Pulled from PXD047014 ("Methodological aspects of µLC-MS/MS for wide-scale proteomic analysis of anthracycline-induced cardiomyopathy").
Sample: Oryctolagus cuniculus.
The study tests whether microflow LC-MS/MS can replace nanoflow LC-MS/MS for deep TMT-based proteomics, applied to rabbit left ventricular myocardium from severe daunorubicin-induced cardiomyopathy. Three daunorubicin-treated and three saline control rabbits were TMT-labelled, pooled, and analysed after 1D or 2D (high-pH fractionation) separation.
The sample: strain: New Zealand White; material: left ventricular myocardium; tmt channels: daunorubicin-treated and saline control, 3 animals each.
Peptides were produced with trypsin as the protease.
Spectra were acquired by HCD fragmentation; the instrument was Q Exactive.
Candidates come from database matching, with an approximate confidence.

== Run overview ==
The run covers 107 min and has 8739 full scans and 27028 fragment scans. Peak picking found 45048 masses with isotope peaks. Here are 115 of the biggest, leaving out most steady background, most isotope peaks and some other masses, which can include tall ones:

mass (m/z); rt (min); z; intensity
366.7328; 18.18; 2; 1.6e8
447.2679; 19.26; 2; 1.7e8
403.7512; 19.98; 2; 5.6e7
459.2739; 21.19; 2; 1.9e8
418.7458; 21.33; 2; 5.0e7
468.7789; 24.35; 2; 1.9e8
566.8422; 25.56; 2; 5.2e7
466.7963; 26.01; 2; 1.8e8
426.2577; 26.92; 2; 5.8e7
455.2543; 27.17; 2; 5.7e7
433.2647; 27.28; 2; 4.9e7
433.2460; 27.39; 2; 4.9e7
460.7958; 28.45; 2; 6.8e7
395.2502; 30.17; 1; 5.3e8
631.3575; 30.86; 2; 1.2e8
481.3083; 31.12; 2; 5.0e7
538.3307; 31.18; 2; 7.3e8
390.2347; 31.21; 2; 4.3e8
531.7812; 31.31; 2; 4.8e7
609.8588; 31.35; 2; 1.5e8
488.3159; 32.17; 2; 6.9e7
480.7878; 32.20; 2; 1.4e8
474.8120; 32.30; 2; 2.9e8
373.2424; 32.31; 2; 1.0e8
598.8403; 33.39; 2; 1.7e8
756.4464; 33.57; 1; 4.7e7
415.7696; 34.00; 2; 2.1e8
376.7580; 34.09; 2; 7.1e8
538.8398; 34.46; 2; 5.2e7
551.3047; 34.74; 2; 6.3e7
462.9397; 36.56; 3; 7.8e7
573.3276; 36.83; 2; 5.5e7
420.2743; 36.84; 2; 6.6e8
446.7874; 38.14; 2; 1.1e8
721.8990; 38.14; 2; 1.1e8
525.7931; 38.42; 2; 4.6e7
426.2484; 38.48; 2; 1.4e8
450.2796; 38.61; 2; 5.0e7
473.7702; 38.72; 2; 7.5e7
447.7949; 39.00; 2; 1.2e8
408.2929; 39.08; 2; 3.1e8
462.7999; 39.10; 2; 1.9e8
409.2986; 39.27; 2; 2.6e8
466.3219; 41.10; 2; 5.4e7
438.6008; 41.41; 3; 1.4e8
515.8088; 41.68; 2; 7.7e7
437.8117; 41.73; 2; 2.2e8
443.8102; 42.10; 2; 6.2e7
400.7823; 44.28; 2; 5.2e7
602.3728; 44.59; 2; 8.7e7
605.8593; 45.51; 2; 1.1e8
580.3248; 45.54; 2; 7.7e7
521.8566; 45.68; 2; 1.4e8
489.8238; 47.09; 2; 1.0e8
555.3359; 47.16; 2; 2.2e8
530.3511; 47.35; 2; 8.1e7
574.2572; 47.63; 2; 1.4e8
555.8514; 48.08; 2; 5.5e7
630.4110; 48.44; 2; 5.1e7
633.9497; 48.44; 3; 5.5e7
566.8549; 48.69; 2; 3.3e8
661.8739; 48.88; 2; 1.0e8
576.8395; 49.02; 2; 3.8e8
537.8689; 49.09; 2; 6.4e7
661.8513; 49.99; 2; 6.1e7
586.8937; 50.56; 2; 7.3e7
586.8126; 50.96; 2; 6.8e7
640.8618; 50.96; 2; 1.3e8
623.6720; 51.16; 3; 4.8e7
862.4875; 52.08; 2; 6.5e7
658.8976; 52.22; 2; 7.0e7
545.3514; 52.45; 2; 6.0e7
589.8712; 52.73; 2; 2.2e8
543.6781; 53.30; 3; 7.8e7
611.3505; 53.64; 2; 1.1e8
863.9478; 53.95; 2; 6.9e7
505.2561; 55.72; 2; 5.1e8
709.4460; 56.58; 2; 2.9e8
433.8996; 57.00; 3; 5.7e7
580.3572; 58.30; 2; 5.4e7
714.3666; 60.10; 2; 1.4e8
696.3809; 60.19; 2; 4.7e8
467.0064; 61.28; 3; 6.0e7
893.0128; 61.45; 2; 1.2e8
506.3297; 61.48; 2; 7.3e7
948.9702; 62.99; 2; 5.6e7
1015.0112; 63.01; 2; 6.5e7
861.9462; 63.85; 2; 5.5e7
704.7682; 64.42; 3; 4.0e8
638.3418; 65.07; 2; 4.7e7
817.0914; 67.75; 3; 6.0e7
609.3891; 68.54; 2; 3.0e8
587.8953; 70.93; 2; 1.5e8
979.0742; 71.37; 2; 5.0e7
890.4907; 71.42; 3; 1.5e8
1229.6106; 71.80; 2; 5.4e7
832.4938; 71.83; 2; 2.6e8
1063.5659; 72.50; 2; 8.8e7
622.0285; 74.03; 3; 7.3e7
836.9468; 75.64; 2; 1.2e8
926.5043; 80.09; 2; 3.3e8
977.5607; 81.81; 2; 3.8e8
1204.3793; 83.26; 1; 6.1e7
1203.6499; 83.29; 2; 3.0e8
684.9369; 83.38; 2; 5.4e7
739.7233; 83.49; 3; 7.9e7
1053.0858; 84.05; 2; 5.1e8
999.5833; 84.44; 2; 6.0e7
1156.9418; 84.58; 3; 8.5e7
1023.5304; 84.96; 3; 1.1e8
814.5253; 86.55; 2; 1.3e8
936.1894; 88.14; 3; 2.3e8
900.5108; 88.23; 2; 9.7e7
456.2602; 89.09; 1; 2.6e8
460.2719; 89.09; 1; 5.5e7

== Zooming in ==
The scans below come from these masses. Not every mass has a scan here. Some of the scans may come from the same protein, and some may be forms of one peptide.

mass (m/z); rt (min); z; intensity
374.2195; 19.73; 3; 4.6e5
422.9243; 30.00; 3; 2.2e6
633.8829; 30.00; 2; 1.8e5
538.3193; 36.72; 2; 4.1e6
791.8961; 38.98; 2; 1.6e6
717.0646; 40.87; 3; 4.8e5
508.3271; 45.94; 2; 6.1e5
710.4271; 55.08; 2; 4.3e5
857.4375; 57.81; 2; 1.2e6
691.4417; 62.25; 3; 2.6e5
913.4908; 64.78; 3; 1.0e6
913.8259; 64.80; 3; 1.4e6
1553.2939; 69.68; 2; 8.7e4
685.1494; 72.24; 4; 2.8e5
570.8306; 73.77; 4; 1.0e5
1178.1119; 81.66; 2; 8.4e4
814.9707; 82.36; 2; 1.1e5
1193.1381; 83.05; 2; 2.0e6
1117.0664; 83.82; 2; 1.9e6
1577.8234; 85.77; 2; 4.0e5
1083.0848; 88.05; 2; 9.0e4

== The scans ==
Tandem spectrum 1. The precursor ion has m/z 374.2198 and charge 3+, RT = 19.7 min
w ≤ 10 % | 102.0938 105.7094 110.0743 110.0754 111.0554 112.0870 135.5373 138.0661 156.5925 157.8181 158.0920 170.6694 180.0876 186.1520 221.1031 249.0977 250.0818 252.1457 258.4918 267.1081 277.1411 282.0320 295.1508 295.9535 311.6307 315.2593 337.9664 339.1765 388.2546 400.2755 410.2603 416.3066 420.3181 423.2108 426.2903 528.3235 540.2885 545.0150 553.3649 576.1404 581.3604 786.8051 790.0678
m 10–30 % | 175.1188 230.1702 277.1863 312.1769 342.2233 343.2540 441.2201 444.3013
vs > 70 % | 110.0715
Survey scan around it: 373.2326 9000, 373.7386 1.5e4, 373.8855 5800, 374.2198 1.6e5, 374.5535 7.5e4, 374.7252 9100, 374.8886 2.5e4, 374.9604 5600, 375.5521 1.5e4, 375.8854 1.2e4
Potential peptides:
1) [TMT6plex]-LTHVEHR	confident, 98%
Explained peaks:
| m/z | ion |
|---|---|
| 110.0715 | imm H |
| 112.0870 | imm R-NH3 |
| 156.5925 | y2++ |
| 158.0920 | y1-NH3+ |
| 175.1188 | y1+ |
| 230.1702 | tag ion |
| 249.0977 | int EH-H2O |
| 267.1081 | int EH |
| 295.1508 | y2-NH3+ |
| 312.1769 | y2+ |
| 315.2593 | a1+ |
| 339.1765 | y5++ |
| 343.2540 | b1+ |
| 416.3066 | a2+ |
| 423.2108 | y3-H2O+ |
| 426.2903 | b2-H2O+ |
| 441.2201 | y3+ |
| 444.3013 | b2+ |
| 540.2885 | y4+ |
| 553.3649 | a3+ |
| 581.3604 | b3+ |

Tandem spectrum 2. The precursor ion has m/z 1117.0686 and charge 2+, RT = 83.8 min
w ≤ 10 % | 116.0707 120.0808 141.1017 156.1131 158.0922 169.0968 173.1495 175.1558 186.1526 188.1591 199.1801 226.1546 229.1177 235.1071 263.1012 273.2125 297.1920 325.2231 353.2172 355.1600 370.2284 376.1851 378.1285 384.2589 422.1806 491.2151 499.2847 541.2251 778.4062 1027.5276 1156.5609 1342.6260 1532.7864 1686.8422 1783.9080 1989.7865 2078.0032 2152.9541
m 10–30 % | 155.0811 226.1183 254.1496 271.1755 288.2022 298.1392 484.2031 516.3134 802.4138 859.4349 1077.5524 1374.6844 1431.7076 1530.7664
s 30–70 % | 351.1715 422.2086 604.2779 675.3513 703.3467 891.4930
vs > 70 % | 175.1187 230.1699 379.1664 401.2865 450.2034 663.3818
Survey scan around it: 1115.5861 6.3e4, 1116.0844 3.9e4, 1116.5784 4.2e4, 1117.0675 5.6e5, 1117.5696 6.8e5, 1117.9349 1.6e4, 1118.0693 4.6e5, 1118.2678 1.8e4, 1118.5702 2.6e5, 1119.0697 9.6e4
Potential peptides:
1) [TMT6plex]-C[Methylthio]APGVVGPAEADIDFDIIR	confident, 99%
Explained peaks:
| m/z | ion |
|---|---|
| 120.0808 | imm F |
| 141.1017 | int AP-CO |
| 155.0811 | int PG |
| 158.0922 | y1-NH3+ |
| 169.0968 | int AP |
| 175.1187 | y1+ |
| 226.1183 | int APG |
| 229.1177 | int DI |
| 230.1699 | tag ion |
| 235.1071 | int DF-CO |
| 254.1496 | int PGV |
| 263.1012 | int DF |
| 271.1755 | y2-NH3+ |
| 288.2022 | y2+ |
| 298.1392 | int PAE |
| 351.1715 | a1+ |
| 353.2172 | int PGVV |
| 355.1600 | int GPAE |
| 376.1851 | int IDF |
| 378.1285 | int DFD |
| 379.1664 | b1+ |
| 384.2589 | y3-NH3+ |
| 401.2865 | y3+ |
| 422.2086 | a2+ |
| 450.2034 | b2+ |
| 484.2031 | int PAEAD |
| 491.2151 | int DIDF |
| 499.2847 | y4-NH3+ |
| 516.3134 | y4+ |
| 604.2779 | b4+ |
| 663.3818 | y5+ |
| 675.3513 | a5+ |
| 703.3467 | b5+ |
| 778.4062 | y6+ |
| 802.4138 | b6+ |
| 859.4349 | b7+ |
| 891.4930 | y7+ |
| 1027.5276 | b9+ |
| 1077.5524 | y9+ |
| 1156.5609 | b10+ |
| 1342.6260 | b12+ |
| 1374.6844 | y12+ |
| 1431.7076 | y13+ |
| 1530.7664 | y14+ |
| 1783.9080 | y17+ |

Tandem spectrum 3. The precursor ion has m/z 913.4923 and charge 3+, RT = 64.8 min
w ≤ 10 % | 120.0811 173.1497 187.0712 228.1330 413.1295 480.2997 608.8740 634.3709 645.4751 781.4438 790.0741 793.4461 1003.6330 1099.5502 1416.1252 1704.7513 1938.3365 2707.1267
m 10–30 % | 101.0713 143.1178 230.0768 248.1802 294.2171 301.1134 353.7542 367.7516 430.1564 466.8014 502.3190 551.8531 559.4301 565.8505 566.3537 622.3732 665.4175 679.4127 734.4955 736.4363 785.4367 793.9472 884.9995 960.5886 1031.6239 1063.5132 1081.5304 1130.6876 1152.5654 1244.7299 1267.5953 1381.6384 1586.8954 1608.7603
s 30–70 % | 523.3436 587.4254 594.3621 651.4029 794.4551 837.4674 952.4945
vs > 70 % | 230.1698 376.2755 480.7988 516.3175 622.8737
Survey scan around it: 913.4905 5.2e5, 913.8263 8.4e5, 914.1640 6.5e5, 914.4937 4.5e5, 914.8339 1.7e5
Potential peptides:
1) [TMT6plex]-K[TMT6plex]FPEAVGGINDAEDGEQFK[TMT6plex]	confident, 99%
Explained peaks:
| m/z | ion |
|---|---|
| 101.0713 | imm Q |
| 120.0811 | imm F |
| 187.0712 | int DA |
| 228.1330 | int IN |
| 230.0768 | int ND |
| 230.1698 | tag ion |
| 294.2171 | b1++ |
| 301.1134 | int NDA |
| 367.7516 | b2++ |
| 376.2755 | y1+ |
| 430.1564 | int NDAE |
| 480.7988 | b4++ |
| 516.3175 | b5++ |
| 523.3436 | y2+ |
| 559.4301 | a1+ |
| 565.8505 | b6++ |
| 566.3537 | b6++ isotope |
| 587.4254 | b1+ |
| 594.3621 | b7++ |
| 622.8737 | b8++ |
| 634.3709 | y3-NH3+ |
| 651.4029 | y3+ |
| 679.4127 | b9++ |
| 734.4955 | b2+ |
| 736.4363 | b10++ |
| 785.4367 | b11-NH3++ |
| 793.9472 | b11++ |
| 794.4551 | b11++ isotope |
| 837.4674 | y5+ |
| 952.4945 | y6+ |
| 960.5886 | b4+ |
| 1003.6330 | a5+ |
| 1031.6239 | b5+ |
| 1063.5132 | y7-H2O+ |
| 1081.5304 | y7+ |
| 1099.5502 | b17-H2O++ |
| 1130.6876 | b6+ |
| 1152.5654 | y8+ |
| 1244.7299 | b8+ |
| 1267.5953 | y9+ |
| 1381.6384 | y10+ |
| 1586.8954 | b11+ |
| 1608.7603 | y13+ |

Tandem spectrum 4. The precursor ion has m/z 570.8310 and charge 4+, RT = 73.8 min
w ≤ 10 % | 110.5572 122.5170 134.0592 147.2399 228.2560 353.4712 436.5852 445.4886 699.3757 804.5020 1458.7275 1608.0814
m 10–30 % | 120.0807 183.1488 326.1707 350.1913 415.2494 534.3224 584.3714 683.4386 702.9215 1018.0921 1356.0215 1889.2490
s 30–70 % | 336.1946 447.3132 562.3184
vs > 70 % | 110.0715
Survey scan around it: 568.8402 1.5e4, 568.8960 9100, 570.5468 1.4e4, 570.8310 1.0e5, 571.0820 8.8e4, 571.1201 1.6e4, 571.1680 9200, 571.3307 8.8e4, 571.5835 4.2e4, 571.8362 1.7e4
Potential peptides:
1) [TMT6plex]-GQFHLPLDM[Oxidation]VTLVHAK[TMT6plex]	probable, 90%
Explained peaks:
| m/z | ion |
|---|---|
| 110.0715 | imm H |
| 120.0807 | imm F |
| 326.1707 | int PLD |
| 350.1913 | b4++ |
| 415.2494 | b2+ |
| 447.3132 | y2+ |
| 534.3224 | a3+ |
| 562.3184 | b3+ |
| 584.3714 | y3+ |
| 683.4386 | y4+ |
| 699.3757 | b4+ |

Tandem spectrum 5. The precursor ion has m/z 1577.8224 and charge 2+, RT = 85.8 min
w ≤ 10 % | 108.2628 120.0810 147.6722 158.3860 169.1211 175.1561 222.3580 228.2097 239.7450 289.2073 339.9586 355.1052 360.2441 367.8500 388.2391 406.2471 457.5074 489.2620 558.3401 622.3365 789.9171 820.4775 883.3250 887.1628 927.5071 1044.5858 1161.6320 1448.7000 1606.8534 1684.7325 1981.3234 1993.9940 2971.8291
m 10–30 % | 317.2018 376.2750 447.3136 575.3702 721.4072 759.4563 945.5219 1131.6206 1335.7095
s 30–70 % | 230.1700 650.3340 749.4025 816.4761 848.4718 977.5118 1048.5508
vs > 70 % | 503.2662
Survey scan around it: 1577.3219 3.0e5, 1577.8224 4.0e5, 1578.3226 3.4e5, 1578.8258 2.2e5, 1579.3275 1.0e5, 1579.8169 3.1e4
Potential peptides:
1) [TMT6plex]-SADFVVEAIGDDVGTLGFSVEGPSQAK[TMT6plex] with an M+1 precursor	confident, 99%
Explained peaks:
| m/z | ion |
|---|---|
| 120.0810 | imm F |
| 230.1700 | tag ion |
| 289.2073 | a1+ |
| 317.2018 | b1+ |
| 360.2441 | a2+ |
| 376.2750 | y1+ |
| 388.2391 | b2+ |
| 447.3136 | y2+ |
| 503.2662 | b3+ |
| 558.3401 | y3-NH3+ |
| 575.3702 | y3+ |
| 622.3365 | a4+ |
| 650.3340 | b4+ |
| 721.4072 | a5+ |
| 749.4025 | b5+ |
| 759.4563 | y5+ |
| 816.4761 | y6+ |
| 820.4775 | a6+ |
| 848.4718 | b6+ |
| 927.5071 | y7-H2O+ |
| 945.5219 | y7+ |
| 977.5118 | b7+ |
| 1044.5858 | y8+ |
| 1048.5508 | b8+ |
| 1131.6206 | y9+ |
| 1161.6320 | b9+ |
| 1335.7095 | y11+ |
| 1448.7000 | b12+ |
| 1606.8534 | y14+ |

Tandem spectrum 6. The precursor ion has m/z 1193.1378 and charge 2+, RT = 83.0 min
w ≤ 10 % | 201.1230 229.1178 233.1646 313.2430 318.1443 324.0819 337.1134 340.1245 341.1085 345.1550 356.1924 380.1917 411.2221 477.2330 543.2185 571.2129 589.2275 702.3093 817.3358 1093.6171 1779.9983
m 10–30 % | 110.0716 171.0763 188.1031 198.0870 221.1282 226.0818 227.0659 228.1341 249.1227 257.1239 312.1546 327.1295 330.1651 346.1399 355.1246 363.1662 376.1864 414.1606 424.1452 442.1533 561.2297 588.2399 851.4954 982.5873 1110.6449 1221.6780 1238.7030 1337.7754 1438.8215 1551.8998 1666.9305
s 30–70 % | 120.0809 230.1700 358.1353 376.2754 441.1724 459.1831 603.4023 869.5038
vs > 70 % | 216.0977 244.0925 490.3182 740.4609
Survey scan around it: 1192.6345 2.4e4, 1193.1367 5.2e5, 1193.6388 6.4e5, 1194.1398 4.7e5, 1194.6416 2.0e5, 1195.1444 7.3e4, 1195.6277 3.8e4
Potential peptides:
1) NENTFLDLTVQQIEHLNK[TMT6plex]	confident, 99%
Explained peaks:
| m/z | ion |
|---|---|
| 110.0716 | imm H |
| 120.0809 | imm F |
| 201.1230 | int TV |
| 216.0977 | a2+ |
| 221.1282 | int TF-CO |
| 226.0818 | b2-H2O+ |
| 227.0659 | b2-NH3+ |
| 228.1341 | int VQ |
| 229.1178 | int LD |
| 230.1700 | tag ion |
| 244.0925 | b2+ |
| 249.1227 | int TF |
| 257.1239 | int QQ |
| 312.1546 | int DLT-H2O |
| 330.1651 | int DLT |
| 340.1245 | b3-H2O+ |
| 341.1085 | b3-NH3+ |
| 345.1550 | int NTF-H2O |
| 356.1924 | int VQQ |
| 358.1353 | b3+ |
| 363.1662 | int NTF |
| 376.1864 | int FLD |
| 376.2754 | y1+ |
| 380.1917 | int IEH |
| 441.1724 | b4-H2O+ |
| 442.1533 | b4-NH3+ |
| 459.1831 | b4+ |
| 477.2330 | int TFLD |
| 490.3182 | y2+ |
| 588.2399 | b5-H2O+ |
| 589.2275 | b5-NH3+ |
| 603.4023 | y3+ |
| 702.3093 | b6-NH3+ |
| 740.4609 | y4+ |
| 817.3358 | b7-NH3+ |
| 851.4954 | y5-H2O+ |
| 869.5038 | y5+ |
| 982.5873 | y6+ |
| 1093.6171 | y7-NH3+ |
| 1110.6449 | y7+ |
| 1221.6780 | y8-NH3+ |
| 1238.7030 | y8+ |
| 1337.7754 | y9+ |
| 1438.8215 | y10+ |
| 1551.8998 | y11+ |
| 1666.9305 | y12+ |

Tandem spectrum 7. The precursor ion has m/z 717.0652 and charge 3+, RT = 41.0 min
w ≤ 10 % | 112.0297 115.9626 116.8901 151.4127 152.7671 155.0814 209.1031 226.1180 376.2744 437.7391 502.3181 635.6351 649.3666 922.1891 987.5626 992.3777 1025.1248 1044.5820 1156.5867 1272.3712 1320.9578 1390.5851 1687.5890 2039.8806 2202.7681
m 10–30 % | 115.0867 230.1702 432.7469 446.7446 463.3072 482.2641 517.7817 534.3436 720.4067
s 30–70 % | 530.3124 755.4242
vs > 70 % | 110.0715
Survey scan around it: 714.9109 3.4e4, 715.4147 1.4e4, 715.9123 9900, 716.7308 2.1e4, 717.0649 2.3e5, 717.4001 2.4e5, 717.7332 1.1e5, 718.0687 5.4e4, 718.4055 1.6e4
Potential peptides:
1) [TMT6plex]-ATGAPQHAAAGPGLADASK[TMT6plex]	confident, 99%
Explained peaks:
| m/z | ion |
|---|---|
| 110.0715 | imm H |
| 155.0814 | int GP |
| 209.1031 | int HA |
| 226.1180 | int PQ |
| 230.1702 | tag ion |
| 376.2744 | y1+ |
| 437.7391 | b7-H2O++ |
| 446.7446 | b7++ |
| 463.3072 | y2+ |
| 482.2641 | b8++ |
| 502.3181 | a4+ |
| 517.7817 | b9++ |
| 530.3124 | b4+ |
| 534.3436 | y3+ |
| 649.3666 | y4+ |
| 720.4067 | y5+ |
| 755.4242 | b6+ |
| 987.5626 | y8+ |
| 1044.5820 | y9+ |

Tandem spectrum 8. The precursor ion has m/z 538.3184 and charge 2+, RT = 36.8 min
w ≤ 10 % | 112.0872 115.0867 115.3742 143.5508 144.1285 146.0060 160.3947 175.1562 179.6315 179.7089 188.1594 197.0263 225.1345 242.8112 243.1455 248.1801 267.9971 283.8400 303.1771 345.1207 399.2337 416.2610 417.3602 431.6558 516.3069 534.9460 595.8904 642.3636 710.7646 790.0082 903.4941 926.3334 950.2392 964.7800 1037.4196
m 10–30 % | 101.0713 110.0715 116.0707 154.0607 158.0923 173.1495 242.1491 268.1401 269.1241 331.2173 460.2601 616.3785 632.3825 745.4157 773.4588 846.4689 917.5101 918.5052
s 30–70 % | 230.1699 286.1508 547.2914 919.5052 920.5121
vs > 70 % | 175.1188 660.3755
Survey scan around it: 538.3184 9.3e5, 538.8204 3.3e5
Potential peptides:
1) [TMT6plex]-TESLIQR	probable, 90%
Explained peaks:
| m/z | ion |
|---|---|
| 101.0713 | imm Q |
| 112.0872 | imm R-NH3 |
| 158.0923 | y1-NH3+ |
| 175.1188 | y1+ |
| 230.1699 | tag ion |
| 242.1491 | int IQ |
| 286.1508 | y2-NH3+ |
| 303.1771 | y2+ |
| 331.2173 | b1+ |
| 399.2337 | y3-NH3+ |
| 416.2610 | y3+ |
| 460.2601 | b2+ |
| 547.2914 | b3+ |
| 616.3785 | y5+ |
| 632.3825 | a4+ |
| 642.3636 | b4-H2O+ |
| 660.3755 | b4+ |
| 745.4157 | y6+ |
| 773.4588 | b5+ |

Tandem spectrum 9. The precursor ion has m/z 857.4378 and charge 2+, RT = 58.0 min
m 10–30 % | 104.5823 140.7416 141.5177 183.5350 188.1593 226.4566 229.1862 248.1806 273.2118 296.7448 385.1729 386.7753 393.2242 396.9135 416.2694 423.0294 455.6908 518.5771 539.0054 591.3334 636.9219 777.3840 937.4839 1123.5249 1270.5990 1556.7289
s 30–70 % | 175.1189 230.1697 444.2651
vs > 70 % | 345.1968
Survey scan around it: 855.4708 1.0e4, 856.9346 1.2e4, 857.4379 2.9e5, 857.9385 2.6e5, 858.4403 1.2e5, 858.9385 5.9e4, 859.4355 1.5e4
Potential peptides:
1) [TMT6plex]-DVFTTGSPGETAFR	probable, 90%
Explained peaks:
| m/z | ion |
|---|---|
| 175.1189 | y1+ |
| 230.1697 | tag ion |
| 345.1968 | b1+ |
| 385.1729 | int PGET |
| 393.2242 | y3+ |
| 416.2694 | a2+ |
| 444.2651 | b2+ |
| 591.3334 | b3+ |
| 777.3840 | y7+ |
| 937.4839 | b7+ |
| 1270.5990 | y12+ |

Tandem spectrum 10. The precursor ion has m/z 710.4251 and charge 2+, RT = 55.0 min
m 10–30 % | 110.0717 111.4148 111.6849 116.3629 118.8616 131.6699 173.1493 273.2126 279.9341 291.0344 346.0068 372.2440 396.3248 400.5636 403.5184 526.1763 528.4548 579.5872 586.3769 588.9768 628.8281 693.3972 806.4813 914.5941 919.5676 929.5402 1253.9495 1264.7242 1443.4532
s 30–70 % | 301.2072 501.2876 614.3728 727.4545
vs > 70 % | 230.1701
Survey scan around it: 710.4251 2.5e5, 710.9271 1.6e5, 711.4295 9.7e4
Potential peptides:
1) [TMT6plex]-AAELISETK[TMT6plex]	confident, 99%
Explained peaks:
| m/z | ion |
|---|---|
| 230.1701 | tag ion |
| 273.2126 | a1+ |
| 301.2072 | b1+ |
| 372.2440 | b2+ |
| 501.2876 | b3+ |
| 586.3769 | a4+ |
| 614.3728 | b4+ |
| 693.3972 | y4+ |
| 727.4545 | b5+ |
| 806.4813 | y5+ |
| 919.5676 | y6+ |

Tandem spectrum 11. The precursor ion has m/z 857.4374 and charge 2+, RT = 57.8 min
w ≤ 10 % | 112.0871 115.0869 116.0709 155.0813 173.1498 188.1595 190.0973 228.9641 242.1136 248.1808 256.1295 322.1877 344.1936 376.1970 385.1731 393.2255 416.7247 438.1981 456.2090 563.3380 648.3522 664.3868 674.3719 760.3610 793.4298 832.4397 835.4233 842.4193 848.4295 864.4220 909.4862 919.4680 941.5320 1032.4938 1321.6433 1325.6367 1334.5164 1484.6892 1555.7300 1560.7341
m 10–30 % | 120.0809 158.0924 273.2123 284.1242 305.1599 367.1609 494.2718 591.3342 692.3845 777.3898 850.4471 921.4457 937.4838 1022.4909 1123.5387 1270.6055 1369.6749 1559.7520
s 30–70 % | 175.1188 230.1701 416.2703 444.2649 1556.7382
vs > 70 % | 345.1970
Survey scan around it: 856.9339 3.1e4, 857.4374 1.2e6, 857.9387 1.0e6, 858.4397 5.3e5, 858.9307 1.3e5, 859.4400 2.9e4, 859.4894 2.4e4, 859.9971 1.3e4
Same precursor as scan 9 and at about the same time. The peaks in common include that scan's b1+, b2+, b3+, b7+, y1+, y3+, y7+ and y12+.
Potential peptides:
1) [TMT6plex]-DVFTTGSPGETAFR	confident, 99%
Explained peaks:
| m/z | ion |
|---|---|
| 112.0871 | imm R-NH3 |
| 120.0809 | imm F |
| 155.0813 | int PG |
| 158.0924 | y1-NH3+ |
| 175.1188 | y1+ |
| 230.1701 | tag ion |
| 242.1136 | int GSP |
| 284.1242 | int PGE |
| 305.1599 | y2-NH3+ |
| 322.1877 | y2+ |
| 345.1970 | b1+ |
| 376.1970 | y3-NH3+ |
| 385.1731 | int PGET |
| 393.2255 | y3+ |
| 416.2703 | a2+ |
| 444.2649 | b2+ |
| 456.2090 | int PGETA |
| 494.2718 | y4+ |
| 563.3380 | a3+ |
| 591.3342 | b3+ |
| 664.3868 | a4+ |
| 674.3719 | b4-H2O+ |
| 692.3845 | b4+ |
| 760.3610 | y7-NH3+ |
| 777.3898 | y7+ |
| 793.4298 | b5+ |
| 832.4397 | b6-H2O+ |
| 848.4295 | p-H2O++ |
| 850.4471 | b6+ |
| 864.4220 | y8+ |
| 909.4862 | a7+ |
| 919.4680 | b7-H2O+ |
| 921.4457 | y9+ |
| 937.4838 | b7+ |
| 1022.4909 | y10+ |
| 1123.5387 | y11+ |
| 1270.6055 | y12+ |
| 1321.6433 | b11+ |
| 1369.6749 | y13+ |

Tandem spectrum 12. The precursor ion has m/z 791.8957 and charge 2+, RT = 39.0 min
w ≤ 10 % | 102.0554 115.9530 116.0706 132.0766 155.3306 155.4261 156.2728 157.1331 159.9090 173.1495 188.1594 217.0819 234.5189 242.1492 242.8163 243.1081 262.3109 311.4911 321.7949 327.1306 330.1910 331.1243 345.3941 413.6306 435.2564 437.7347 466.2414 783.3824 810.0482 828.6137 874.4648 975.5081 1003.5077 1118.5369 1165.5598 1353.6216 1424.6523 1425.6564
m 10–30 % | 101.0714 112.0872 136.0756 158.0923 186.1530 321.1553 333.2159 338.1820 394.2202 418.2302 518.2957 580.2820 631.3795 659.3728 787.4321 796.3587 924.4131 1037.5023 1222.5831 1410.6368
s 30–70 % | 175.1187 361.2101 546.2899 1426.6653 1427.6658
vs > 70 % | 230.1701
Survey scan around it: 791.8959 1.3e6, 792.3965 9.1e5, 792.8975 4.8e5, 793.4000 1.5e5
Potential peptides:
1) [TMT6plex]-MGQLQSENQYR	confident, 99%
Explained peaks:
| m/z | ion |
|---|---|
| 101.0714 | imm Q |
| 102.0554 | imm E |
| 112.0872 | imm R-NH3 |
| 136.0756 | imm Y |
| 158.0923 | y1-NH3+ |
| 175.1187 | y1+ |
| 217.0819 | int SE |
| 230.1701 | tag ion |
| 242.1492 | int QL |
| 243.1081 | int NQ |
| 321.1553 | y2-NH3+ |
| 331.1243 | int SEN |
| 333.2159 | a1+ |
| 338.1820 | y2+ |
| 361.2101 | b1+ |
| 418.2302 | b2+ |
| 466.2414 | y3+ |
| 518.2957 | a3+ |
| 546.2899 | b3+ |
| 580.2820 | y4+ |
| 631.3795 | a4+ |
| 659.3728 | b4+ |
| 783.3824 | p-NH3++ |
| 787.4321 | b5+ |
| 796.3587 | y6+ |
| 874.4648 | b6+ |
| 924.4131 | y7+ |
| 975.5081 | a7+ |
| 1003.5077 | b7+ |
| 1037.5023 | y8+ |
| 1165.5598 | y9+ |
| 1222.5831 | y10+ |

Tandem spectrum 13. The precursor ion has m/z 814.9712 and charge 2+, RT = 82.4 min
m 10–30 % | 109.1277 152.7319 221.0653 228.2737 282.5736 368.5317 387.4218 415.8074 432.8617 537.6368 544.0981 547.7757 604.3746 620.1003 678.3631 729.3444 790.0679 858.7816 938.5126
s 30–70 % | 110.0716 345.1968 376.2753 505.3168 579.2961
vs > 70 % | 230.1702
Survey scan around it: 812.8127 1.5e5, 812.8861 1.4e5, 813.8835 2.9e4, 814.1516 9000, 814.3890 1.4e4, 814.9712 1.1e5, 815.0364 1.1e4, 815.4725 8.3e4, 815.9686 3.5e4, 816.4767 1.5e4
Potential peptides:
1) [TMT6plex]-DFSVLFSVEK[TMT6plex]	probable, 90%
Explained peaks:
| m/z | ion |
|---|---|
| 230.1702 | tag ion |
| 345.1968 | b1+ |
| 376.2753 | y1+ |
| 505.3168 | y2+ |
| 579.2961 | b3+ |
| 678.3631 | b4+ |
| 938.5126 | b6+ |

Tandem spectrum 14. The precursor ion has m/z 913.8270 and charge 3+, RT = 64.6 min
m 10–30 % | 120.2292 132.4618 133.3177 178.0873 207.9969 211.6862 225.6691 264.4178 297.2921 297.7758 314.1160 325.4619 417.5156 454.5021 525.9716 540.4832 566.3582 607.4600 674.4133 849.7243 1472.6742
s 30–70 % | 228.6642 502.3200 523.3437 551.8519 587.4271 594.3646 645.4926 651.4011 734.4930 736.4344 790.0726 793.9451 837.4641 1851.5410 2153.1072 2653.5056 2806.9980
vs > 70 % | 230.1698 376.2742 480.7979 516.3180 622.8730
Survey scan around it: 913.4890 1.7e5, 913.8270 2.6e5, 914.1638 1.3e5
Potential peptides:
1) [TMT6plex]-K[TMT6plex]FPEAVGGINDAEDGEQFK[TMT6plex] with an M+1 precursor	confident, 99%
Explained peaks:
| m/z | ion |
|---|---|
| 230.1698 | tag ion |
| 376.2742 | y1+ |
| 480.7979 | b4++ |
| 516.3180 | b5++ |
| 523.3437 | y2+ |
| 587.4271 | b1+ |
| 594.3646 | b7++ |
| 622.8730 | b8++ |
| 651.4011 | y3+ |
| 734.4930 | b2+ |
| 736.4344 | b10++ |
| 793.9451 | b11++ |
| 837.4641 | y5+ |

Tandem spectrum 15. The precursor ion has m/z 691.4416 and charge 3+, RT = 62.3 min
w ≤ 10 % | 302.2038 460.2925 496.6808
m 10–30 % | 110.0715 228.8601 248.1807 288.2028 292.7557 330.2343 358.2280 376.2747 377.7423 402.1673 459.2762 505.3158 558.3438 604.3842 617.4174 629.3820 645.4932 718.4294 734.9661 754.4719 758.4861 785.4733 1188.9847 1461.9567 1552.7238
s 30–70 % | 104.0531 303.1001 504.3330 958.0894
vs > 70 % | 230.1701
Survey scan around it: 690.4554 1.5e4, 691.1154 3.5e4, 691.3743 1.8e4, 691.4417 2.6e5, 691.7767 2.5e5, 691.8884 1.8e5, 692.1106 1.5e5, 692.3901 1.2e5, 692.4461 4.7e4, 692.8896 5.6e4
Potential peptides:
1) [TMT6plex]-QTVAVGVIK[TMT6plex]NVEK[TMT6plex]	confident, 99%
Explained peaks:
| m/z | ion |
|---|---|
| 230.1701 | tag ion |
| 330.2343 | a1+ |
| 358.2280 | b1+ |
| 376.2747 | y1+ |
| 459.2762 | b2+ |
| 505.3158 | y2+ |
| 558.3438 | b3+ |
| 604.3842 | y3+ |
| 629.3820 | b4+ |
| 718.4294 | y4+ |
| 734.9661 | b10++ |
| 785.4733 | b6+ |

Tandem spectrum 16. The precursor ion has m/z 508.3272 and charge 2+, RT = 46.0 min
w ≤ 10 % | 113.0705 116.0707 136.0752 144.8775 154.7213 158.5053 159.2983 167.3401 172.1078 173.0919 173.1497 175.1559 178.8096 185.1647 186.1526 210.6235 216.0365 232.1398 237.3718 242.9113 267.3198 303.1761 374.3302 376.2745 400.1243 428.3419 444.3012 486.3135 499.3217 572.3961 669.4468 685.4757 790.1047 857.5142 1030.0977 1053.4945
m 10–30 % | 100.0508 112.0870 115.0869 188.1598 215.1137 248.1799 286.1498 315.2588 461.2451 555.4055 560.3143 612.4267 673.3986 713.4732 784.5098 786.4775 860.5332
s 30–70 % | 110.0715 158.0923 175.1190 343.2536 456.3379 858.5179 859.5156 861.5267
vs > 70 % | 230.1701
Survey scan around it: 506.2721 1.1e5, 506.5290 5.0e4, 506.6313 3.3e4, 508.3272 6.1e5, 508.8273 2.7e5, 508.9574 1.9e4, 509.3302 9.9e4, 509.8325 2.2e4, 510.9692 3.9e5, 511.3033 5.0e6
Potential peptides:
1) [TMT6plex]-LIVGTAGR	probable, 90%
Explained peaks:
| m/z | ion |
|---|---|
| 112.0870 | imm R-NH3 |
| 158.0923 | y1-NH3+ |
| 173.0919 | int TA |
| 175.1190 | y1+ |
| 215.1137 | y2-NH3+ |
| 230.1701 | tag ion |
| 232.1398 | y2+ |
| 286.1498 | y3-NH3+ |
| 303.1761 | y3+ |
| 315.2588 | a1+ |
| 343.2536 | b1+ |
| 428.3419 | a2+ |
| 456.3379 | b2+ |
| 461.2451 | y5+ |
| 499.3217 | p-H2O++ |
| 555.4055 | b3+ |
| 560.3143 | y6+ |
| 612.4267 | b4+ |
| 673.3986 | y7+ |
| 685.4757 | a5+ |
| 713.4732 | b5+ |
| 784.5098 | b6+ |

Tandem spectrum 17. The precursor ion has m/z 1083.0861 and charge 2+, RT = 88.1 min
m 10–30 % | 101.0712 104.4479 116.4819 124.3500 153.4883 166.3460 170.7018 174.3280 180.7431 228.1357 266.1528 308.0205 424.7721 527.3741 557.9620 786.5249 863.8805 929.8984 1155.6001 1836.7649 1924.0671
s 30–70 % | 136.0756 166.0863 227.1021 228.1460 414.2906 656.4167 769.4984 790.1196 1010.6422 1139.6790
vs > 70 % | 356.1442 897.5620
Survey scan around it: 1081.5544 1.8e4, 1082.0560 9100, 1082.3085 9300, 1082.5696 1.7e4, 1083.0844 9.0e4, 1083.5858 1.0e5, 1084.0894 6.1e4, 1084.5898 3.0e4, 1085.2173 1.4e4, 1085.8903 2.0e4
Potential peptides:
1) [TMT6plex]-ALLELQLEPEELYQTF	confident, 99%
Explained peaks:
| m/z | ion |
|---|---|
| 101.0712 | imm Q |
| 136.0756 | imm Y |
| 166.0863 | y1+ |
| 227.1021 | int EP |
| 356.1442 | int EPE |
| 414.2906 | b2+ |
| 527.3741 | b3+ |
| 656.4167 | b4+ |
| 769.4984 | b5+ |
| 897.5620 | b6+ |
| 1010.6422 | b7+ |
| 1139.6790 | b8+ |

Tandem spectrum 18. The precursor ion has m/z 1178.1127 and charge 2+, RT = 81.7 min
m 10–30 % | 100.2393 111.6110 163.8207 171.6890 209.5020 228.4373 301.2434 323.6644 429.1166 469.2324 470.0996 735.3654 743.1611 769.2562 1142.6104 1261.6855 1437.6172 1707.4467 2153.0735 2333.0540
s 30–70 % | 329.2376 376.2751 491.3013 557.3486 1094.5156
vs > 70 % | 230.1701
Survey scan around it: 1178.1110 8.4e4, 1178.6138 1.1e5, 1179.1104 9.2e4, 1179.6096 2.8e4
Potential peptides:
1) [TMT6plex]-VLDVSNSFAVPFDEDDK[TMT6plex]	probable, 90%
Explained peaks:
| m/z | ion |
|---|---|
| 230.1701 | tag ion |
| 301.2434 | a1+ |
| 329.2376 | b1+ |
| 376.2751 | y1+ |
| 491.3013 | y2+ |
| 557.3486 | b3+ |
| 735.3654 | y4+ |
| 1094.5156 | y7+ |
| 1261.6855 | b10+ |

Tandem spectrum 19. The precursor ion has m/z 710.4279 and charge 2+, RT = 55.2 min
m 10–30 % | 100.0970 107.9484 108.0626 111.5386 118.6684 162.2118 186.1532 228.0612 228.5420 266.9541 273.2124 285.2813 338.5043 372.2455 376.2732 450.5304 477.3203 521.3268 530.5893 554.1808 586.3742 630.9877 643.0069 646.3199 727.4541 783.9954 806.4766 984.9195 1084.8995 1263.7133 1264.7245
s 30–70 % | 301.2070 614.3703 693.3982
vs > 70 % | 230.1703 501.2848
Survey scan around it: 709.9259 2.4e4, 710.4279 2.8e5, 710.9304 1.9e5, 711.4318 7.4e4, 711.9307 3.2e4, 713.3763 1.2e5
Same precursor as scan 10 and at about the same time. Recurring here: that scan's b1+, b2+, b3+, b4+, b5+, y4+ and y5+.
Potential peptides:
1) [TMT6plex]-AAELISETK[TMT6plex]	confident, 99%
Explained peaks:
| m/z | ion |
|---|---|
| 230.1703 | tag ion |
| 273.2124 | a1+ |
| 301.2070 | b1+ |
| 372.2455 | b2+ |
| 376.2732 | y1+ |
| 477.3203 | y2+ |
| 501.2848 | b3+ |
| 586.3742 | a4+ |
| 614.3703 | b4+ |
| 693.3982 | y4+ |
| 727.4541 | b5+ |
| 806.4766 | y5+ |

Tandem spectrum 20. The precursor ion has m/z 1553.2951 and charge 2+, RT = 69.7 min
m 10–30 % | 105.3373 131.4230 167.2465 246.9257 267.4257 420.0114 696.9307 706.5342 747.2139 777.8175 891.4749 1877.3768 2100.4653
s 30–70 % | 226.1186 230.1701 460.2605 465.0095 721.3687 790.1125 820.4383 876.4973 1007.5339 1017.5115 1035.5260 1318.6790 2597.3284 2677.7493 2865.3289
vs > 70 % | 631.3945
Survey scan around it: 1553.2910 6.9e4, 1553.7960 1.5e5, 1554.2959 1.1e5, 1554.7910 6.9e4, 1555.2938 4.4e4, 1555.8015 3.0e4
Potential peptides:
1) [TMT6plex]-TEFNVAGSIPTSEPQPDMVGSTPASK[TMT6plex]	probable, 90%
Explained peaks:
| m/z | ion |
|---|---|
| 226.1186 | int PQ |
| 230.1701 | tag ion |
| 460.2605 | b2+ |
| 631.3945 | y4+ |
| 721.3687 | b4+ |
| 820.4383 | b5+ |
| 876.4973 | y7+ |
| 891.4749 | b6+ |
| 1007.5339 | a8+ |
| 1017.5115 | b8-H2O+ |
| 1035.5260 | b8+ |
| 1318.6790 | y11+ |

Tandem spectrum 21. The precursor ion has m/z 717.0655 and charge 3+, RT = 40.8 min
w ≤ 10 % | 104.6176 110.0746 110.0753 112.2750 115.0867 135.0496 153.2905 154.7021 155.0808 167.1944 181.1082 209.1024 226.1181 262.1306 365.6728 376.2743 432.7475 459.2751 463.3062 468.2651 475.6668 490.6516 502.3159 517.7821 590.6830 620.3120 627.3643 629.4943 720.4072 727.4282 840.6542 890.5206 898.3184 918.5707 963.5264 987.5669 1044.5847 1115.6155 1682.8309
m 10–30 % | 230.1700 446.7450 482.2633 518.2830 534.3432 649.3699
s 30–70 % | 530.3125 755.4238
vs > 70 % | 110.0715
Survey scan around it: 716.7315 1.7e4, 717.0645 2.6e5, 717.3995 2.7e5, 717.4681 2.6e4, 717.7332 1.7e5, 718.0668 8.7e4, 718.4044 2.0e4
The same precursor as scan 7 and at about the same time. Shared peaks include scan 7's b9++, y1+, y2+, y3+, y4+, y5+, y8+ and y9+.
Potential peptides:
1) [TMT6plex]-ATGAPQHAAAGPGLADASK[TMT6plex]	confident, 99%
Explained peaks:
| m/z | ion |
|---|---|
| 110.0715 | imm H |
| 155.0808 | int GP |
| 181.1082 | int HA-CO |
| 209.1024 | int HA |
| 226.1181 | int PQ |
| 230.1700 | tag ion |
| 376.2743 | y1+ |
| 446.7450 | b7++ |
| 459.2751 | b3+ |
| 463.3062 | y2+ |
| 482.2633 | b8++ |
| 502.3159 | a4+ |
| 517.7821 | b9++ |
| 530.3125 | b4+ |
| 534.3432 | y3+ |
| 627.3643 | b5+ |
| 649.3699 | y4+ |
| 720.4072 | y5+ |
| 727.4282 | a6+ |
| 755.4238 | b6+ |
| 890.5206 | y7+ |
| 963.5264 | b8+ |
| 987.5669 | y8+ |
| 1044.5847 | y9+ |
| 1115.6155 | y10+ |

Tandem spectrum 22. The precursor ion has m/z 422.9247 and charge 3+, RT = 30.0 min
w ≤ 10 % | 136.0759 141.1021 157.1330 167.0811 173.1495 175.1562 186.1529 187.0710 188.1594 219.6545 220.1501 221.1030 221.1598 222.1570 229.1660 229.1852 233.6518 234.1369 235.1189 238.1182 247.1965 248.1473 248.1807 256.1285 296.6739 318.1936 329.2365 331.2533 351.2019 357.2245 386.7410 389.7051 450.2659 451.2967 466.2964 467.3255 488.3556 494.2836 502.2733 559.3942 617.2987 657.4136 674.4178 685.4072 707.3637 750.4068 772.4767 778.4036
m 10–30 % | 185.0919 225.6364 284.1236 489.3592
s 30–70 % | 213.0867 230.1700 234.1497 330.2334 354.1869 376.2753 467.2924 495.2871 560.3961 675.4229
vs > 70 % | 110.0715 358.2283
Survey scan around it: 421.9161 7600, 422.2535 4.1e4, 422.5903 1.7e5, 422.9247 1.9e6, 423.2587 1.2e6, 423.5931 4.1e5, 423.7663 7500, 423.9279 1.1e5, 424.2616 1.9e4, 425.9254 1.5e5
Potential peptides:
1) [TMT6plex]-QHPDALK[TMT6plex]	confident, 99%
Explained peaks:
| m/z | ion |
|---|---|
| 110.0715 | imm H |
| 185.0919 | int PD-CO |
| 187.0710 | int DA |
| 213.0867 | int PD |
| 230.1700 | tag ion |
| 235.1189 | int HP |
| 248.1473 | b2++ |
| 284.1236 | int PDA |
| 296.6739 | b3++ |
| 330.2334 | a1+ |
| 354.1869 | b4++ |
| 358.2283 | b1+ |
| 376.2753 | y1+ |
| 386.7410 | y5++ |
| 389.7051 | b5++ |
| 467.2924 | a2+ |
| 489.3592 | y2+ |
| 495.2871 | b2+ |
| 560.3961 | y3+ |
| 657.4136 | y4-H2O+ |
| 675.4229 | y4+ |
| 707.3637 | b4+ |
| 750.4068 | a5+ |
| 772.4767 | y5+ |
| 778.4036 | b5+ |

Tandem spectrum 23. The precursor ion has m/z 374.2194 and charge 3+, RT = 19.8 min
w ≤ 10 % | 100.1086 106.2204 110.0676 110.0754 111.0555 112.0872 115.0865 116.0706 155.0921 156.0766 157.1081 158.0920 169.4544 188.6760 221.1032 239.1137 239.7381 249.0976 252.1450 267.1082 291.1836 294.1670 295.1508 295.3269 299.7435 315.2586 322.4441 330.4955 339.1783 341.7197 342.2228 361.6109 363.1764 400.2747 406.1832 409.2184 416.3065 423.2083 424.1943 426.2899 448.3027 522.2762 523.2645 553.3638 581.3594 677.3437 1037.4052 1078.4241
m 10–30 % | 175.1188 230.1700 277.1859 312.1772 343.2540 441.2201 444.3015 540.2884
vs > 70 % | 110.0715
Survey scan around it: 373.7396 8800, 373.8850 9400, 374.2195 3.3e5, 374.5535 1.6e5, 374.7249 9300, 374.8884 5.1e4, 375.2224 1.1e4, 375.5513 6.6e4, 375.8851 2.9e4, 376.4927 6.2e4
The same precursor as scan 1 and at about the same time. The peaks in common include scan 1's b1+, b2+, b3+, y1+, y2+, y3+, y4+ and y5++.
Potential peptides:
1) [TMT6plex]-LTHVEHR	confident, 99%
Explained peaks:
| m/z | ion |
|---|---|
| 110.0715 | imm H |
| 112.0872 | imm R-NH3 |
| 157.1081 | y1-H2O+ |
| 158.0920 | y1-NH3+ |
| 175.1188 | y1+ |
| 221.1032 | int TH-H2O |
| 230.1700 | tag ion |
| 239.1137 | int TH |
| 249.0976 | int EH-H2O |
| 267.1082 | int EH |
| 291.1836 | b3++ |
| 294.1670 | y2-H2O+ |
| 295.1508 | y2-NH3+ |
| 312.1772 | y2+ |
| 315.2586 | a1+ |
| 339.1783 | y5++ |
| 343.2540 | b1+ |
| 416.3065 | a2+ |
| 423.2083 | y3-H2O+ |
| 424.1943 | y3-NH3+ |
| 426.2899 | b2-H2O+ |
| 441.2201 | y3+ |
| 444.3015 | b2+ |
| 522.2762 | y4-H2O+ |
| 523.2645 | y4-NH3+ |
| 540.2884 | y4+ |
| 553.3638 | a3+ |
| 581.3594 | b3+ |
| 677.3437 | y5+ |

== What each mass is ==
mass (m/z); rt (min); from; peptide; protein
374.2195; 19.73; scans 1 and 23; [TMT6plex]-LTHVEHR; SERPINF1
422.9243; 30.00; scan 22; [TMT6plex]-QHPDALK[TMT6plex]; NRAP
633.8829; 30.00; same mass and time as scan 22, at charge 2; [TMT6plex]-QHPDALK[TMT6plex]; NRAP
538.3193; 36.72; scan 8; [TMT6plex]-TESLIQR; SERPINF1
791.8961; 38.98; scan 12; [TMT6plex]-MGQLQSENQYR; NRAP
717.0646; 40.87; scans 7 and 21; [TMT6plex]-ATGAPQHAAAGPGLADASK[TMT6plex]; FLNA
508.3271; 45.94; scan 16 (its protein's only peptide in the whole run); [TMT6plex]-LIVGTAGR; BUB3 (rests on one peptide)
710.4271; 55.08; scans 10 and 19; [TMT6plex]-AAELISETK[TMT6plex]; NRAP
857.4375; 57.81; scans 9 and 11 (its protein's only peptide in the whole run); [TMT6plex]-DVFTTGSPGETAFR; OPA1 (rests on one peptide)
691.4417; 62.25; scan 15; [TMT6plex]-QTVAVGVIK[TMT6plex]NVEK[TMT6plex]; EEF1A2
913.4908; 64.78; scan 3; [TMT6plex]-K[TMT6plex]FPEAVGGINDAEDGEQFK[TMT6plex]; NRAP
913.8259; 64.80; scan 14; [TMT6plex]-K[TMT6plex]FPEAVGGINDAEDGEQFK[TMT6plex] with an M+1 precursor; NRAP
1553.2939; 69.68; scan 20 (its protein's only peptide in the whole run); [TMT6plex]-TEFNVAGSIPTSEPQPDMVGSTPASK[TMT6plex]; PERM1 (rests on one peptide)
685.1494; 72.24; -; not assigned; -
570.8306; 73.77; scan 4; [TMT6plex]-GQFHLPLDM[Oxidation]VTLVHAK[TMT6plex]; NRAP
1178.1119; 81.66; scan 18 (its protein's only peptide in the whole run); [TMT6plex]-VLDVSNSFAVPFDEDDK[TMT6plex]; PSMD7 (rests on one peptide)
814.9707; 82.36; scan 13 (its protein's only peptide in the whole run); [TMT6plex]-DFSVLFSVEK[TMT6plex]; VPS35L (rests on one peptide)
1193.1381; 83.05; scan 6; NENTFLDLTVQQIEHLNK[TMT6plex]; UGP2
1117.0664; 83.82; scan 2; [TMT6plex]-C[Methylthio]APGVVGPAEADIDFDIIR; FLNA
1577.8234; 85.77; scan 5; [TMT6plex]-SADFVVEAIGDDVGTLGFSVEGPSQAK[TMT6plex] with an M+1 precursor; FLNA
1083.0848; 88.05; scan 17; [TMT6plex]-ALLELQLEPEELYQTF; EEF2

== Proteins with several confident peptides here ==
- Scans 1, 8 and 23: 2 peptides of Serpin family F member 1 (SERPINF1, G1SCK5). These scans cover residues 100-106 and 353-359 of its 418 residues.
- Scans 2, 5, 7 and 21: 3 peptides of Filamin A, alpha isoform 2 (Predicted) (FLNA, B7NZP9). These scans cover residues 593-619, 809-827 and 2540-2558 of its 2646 residues.
- Scans 3, 4, 10, 12, 14, 19 and 22: 5 peptides of Nebulin-related-anchoring protein (NRAP, G1T0G9). These scans cover residues 78-96, 955-961, 1104-1119, 1329-1339 and 1430-1438 of its 1743 residues.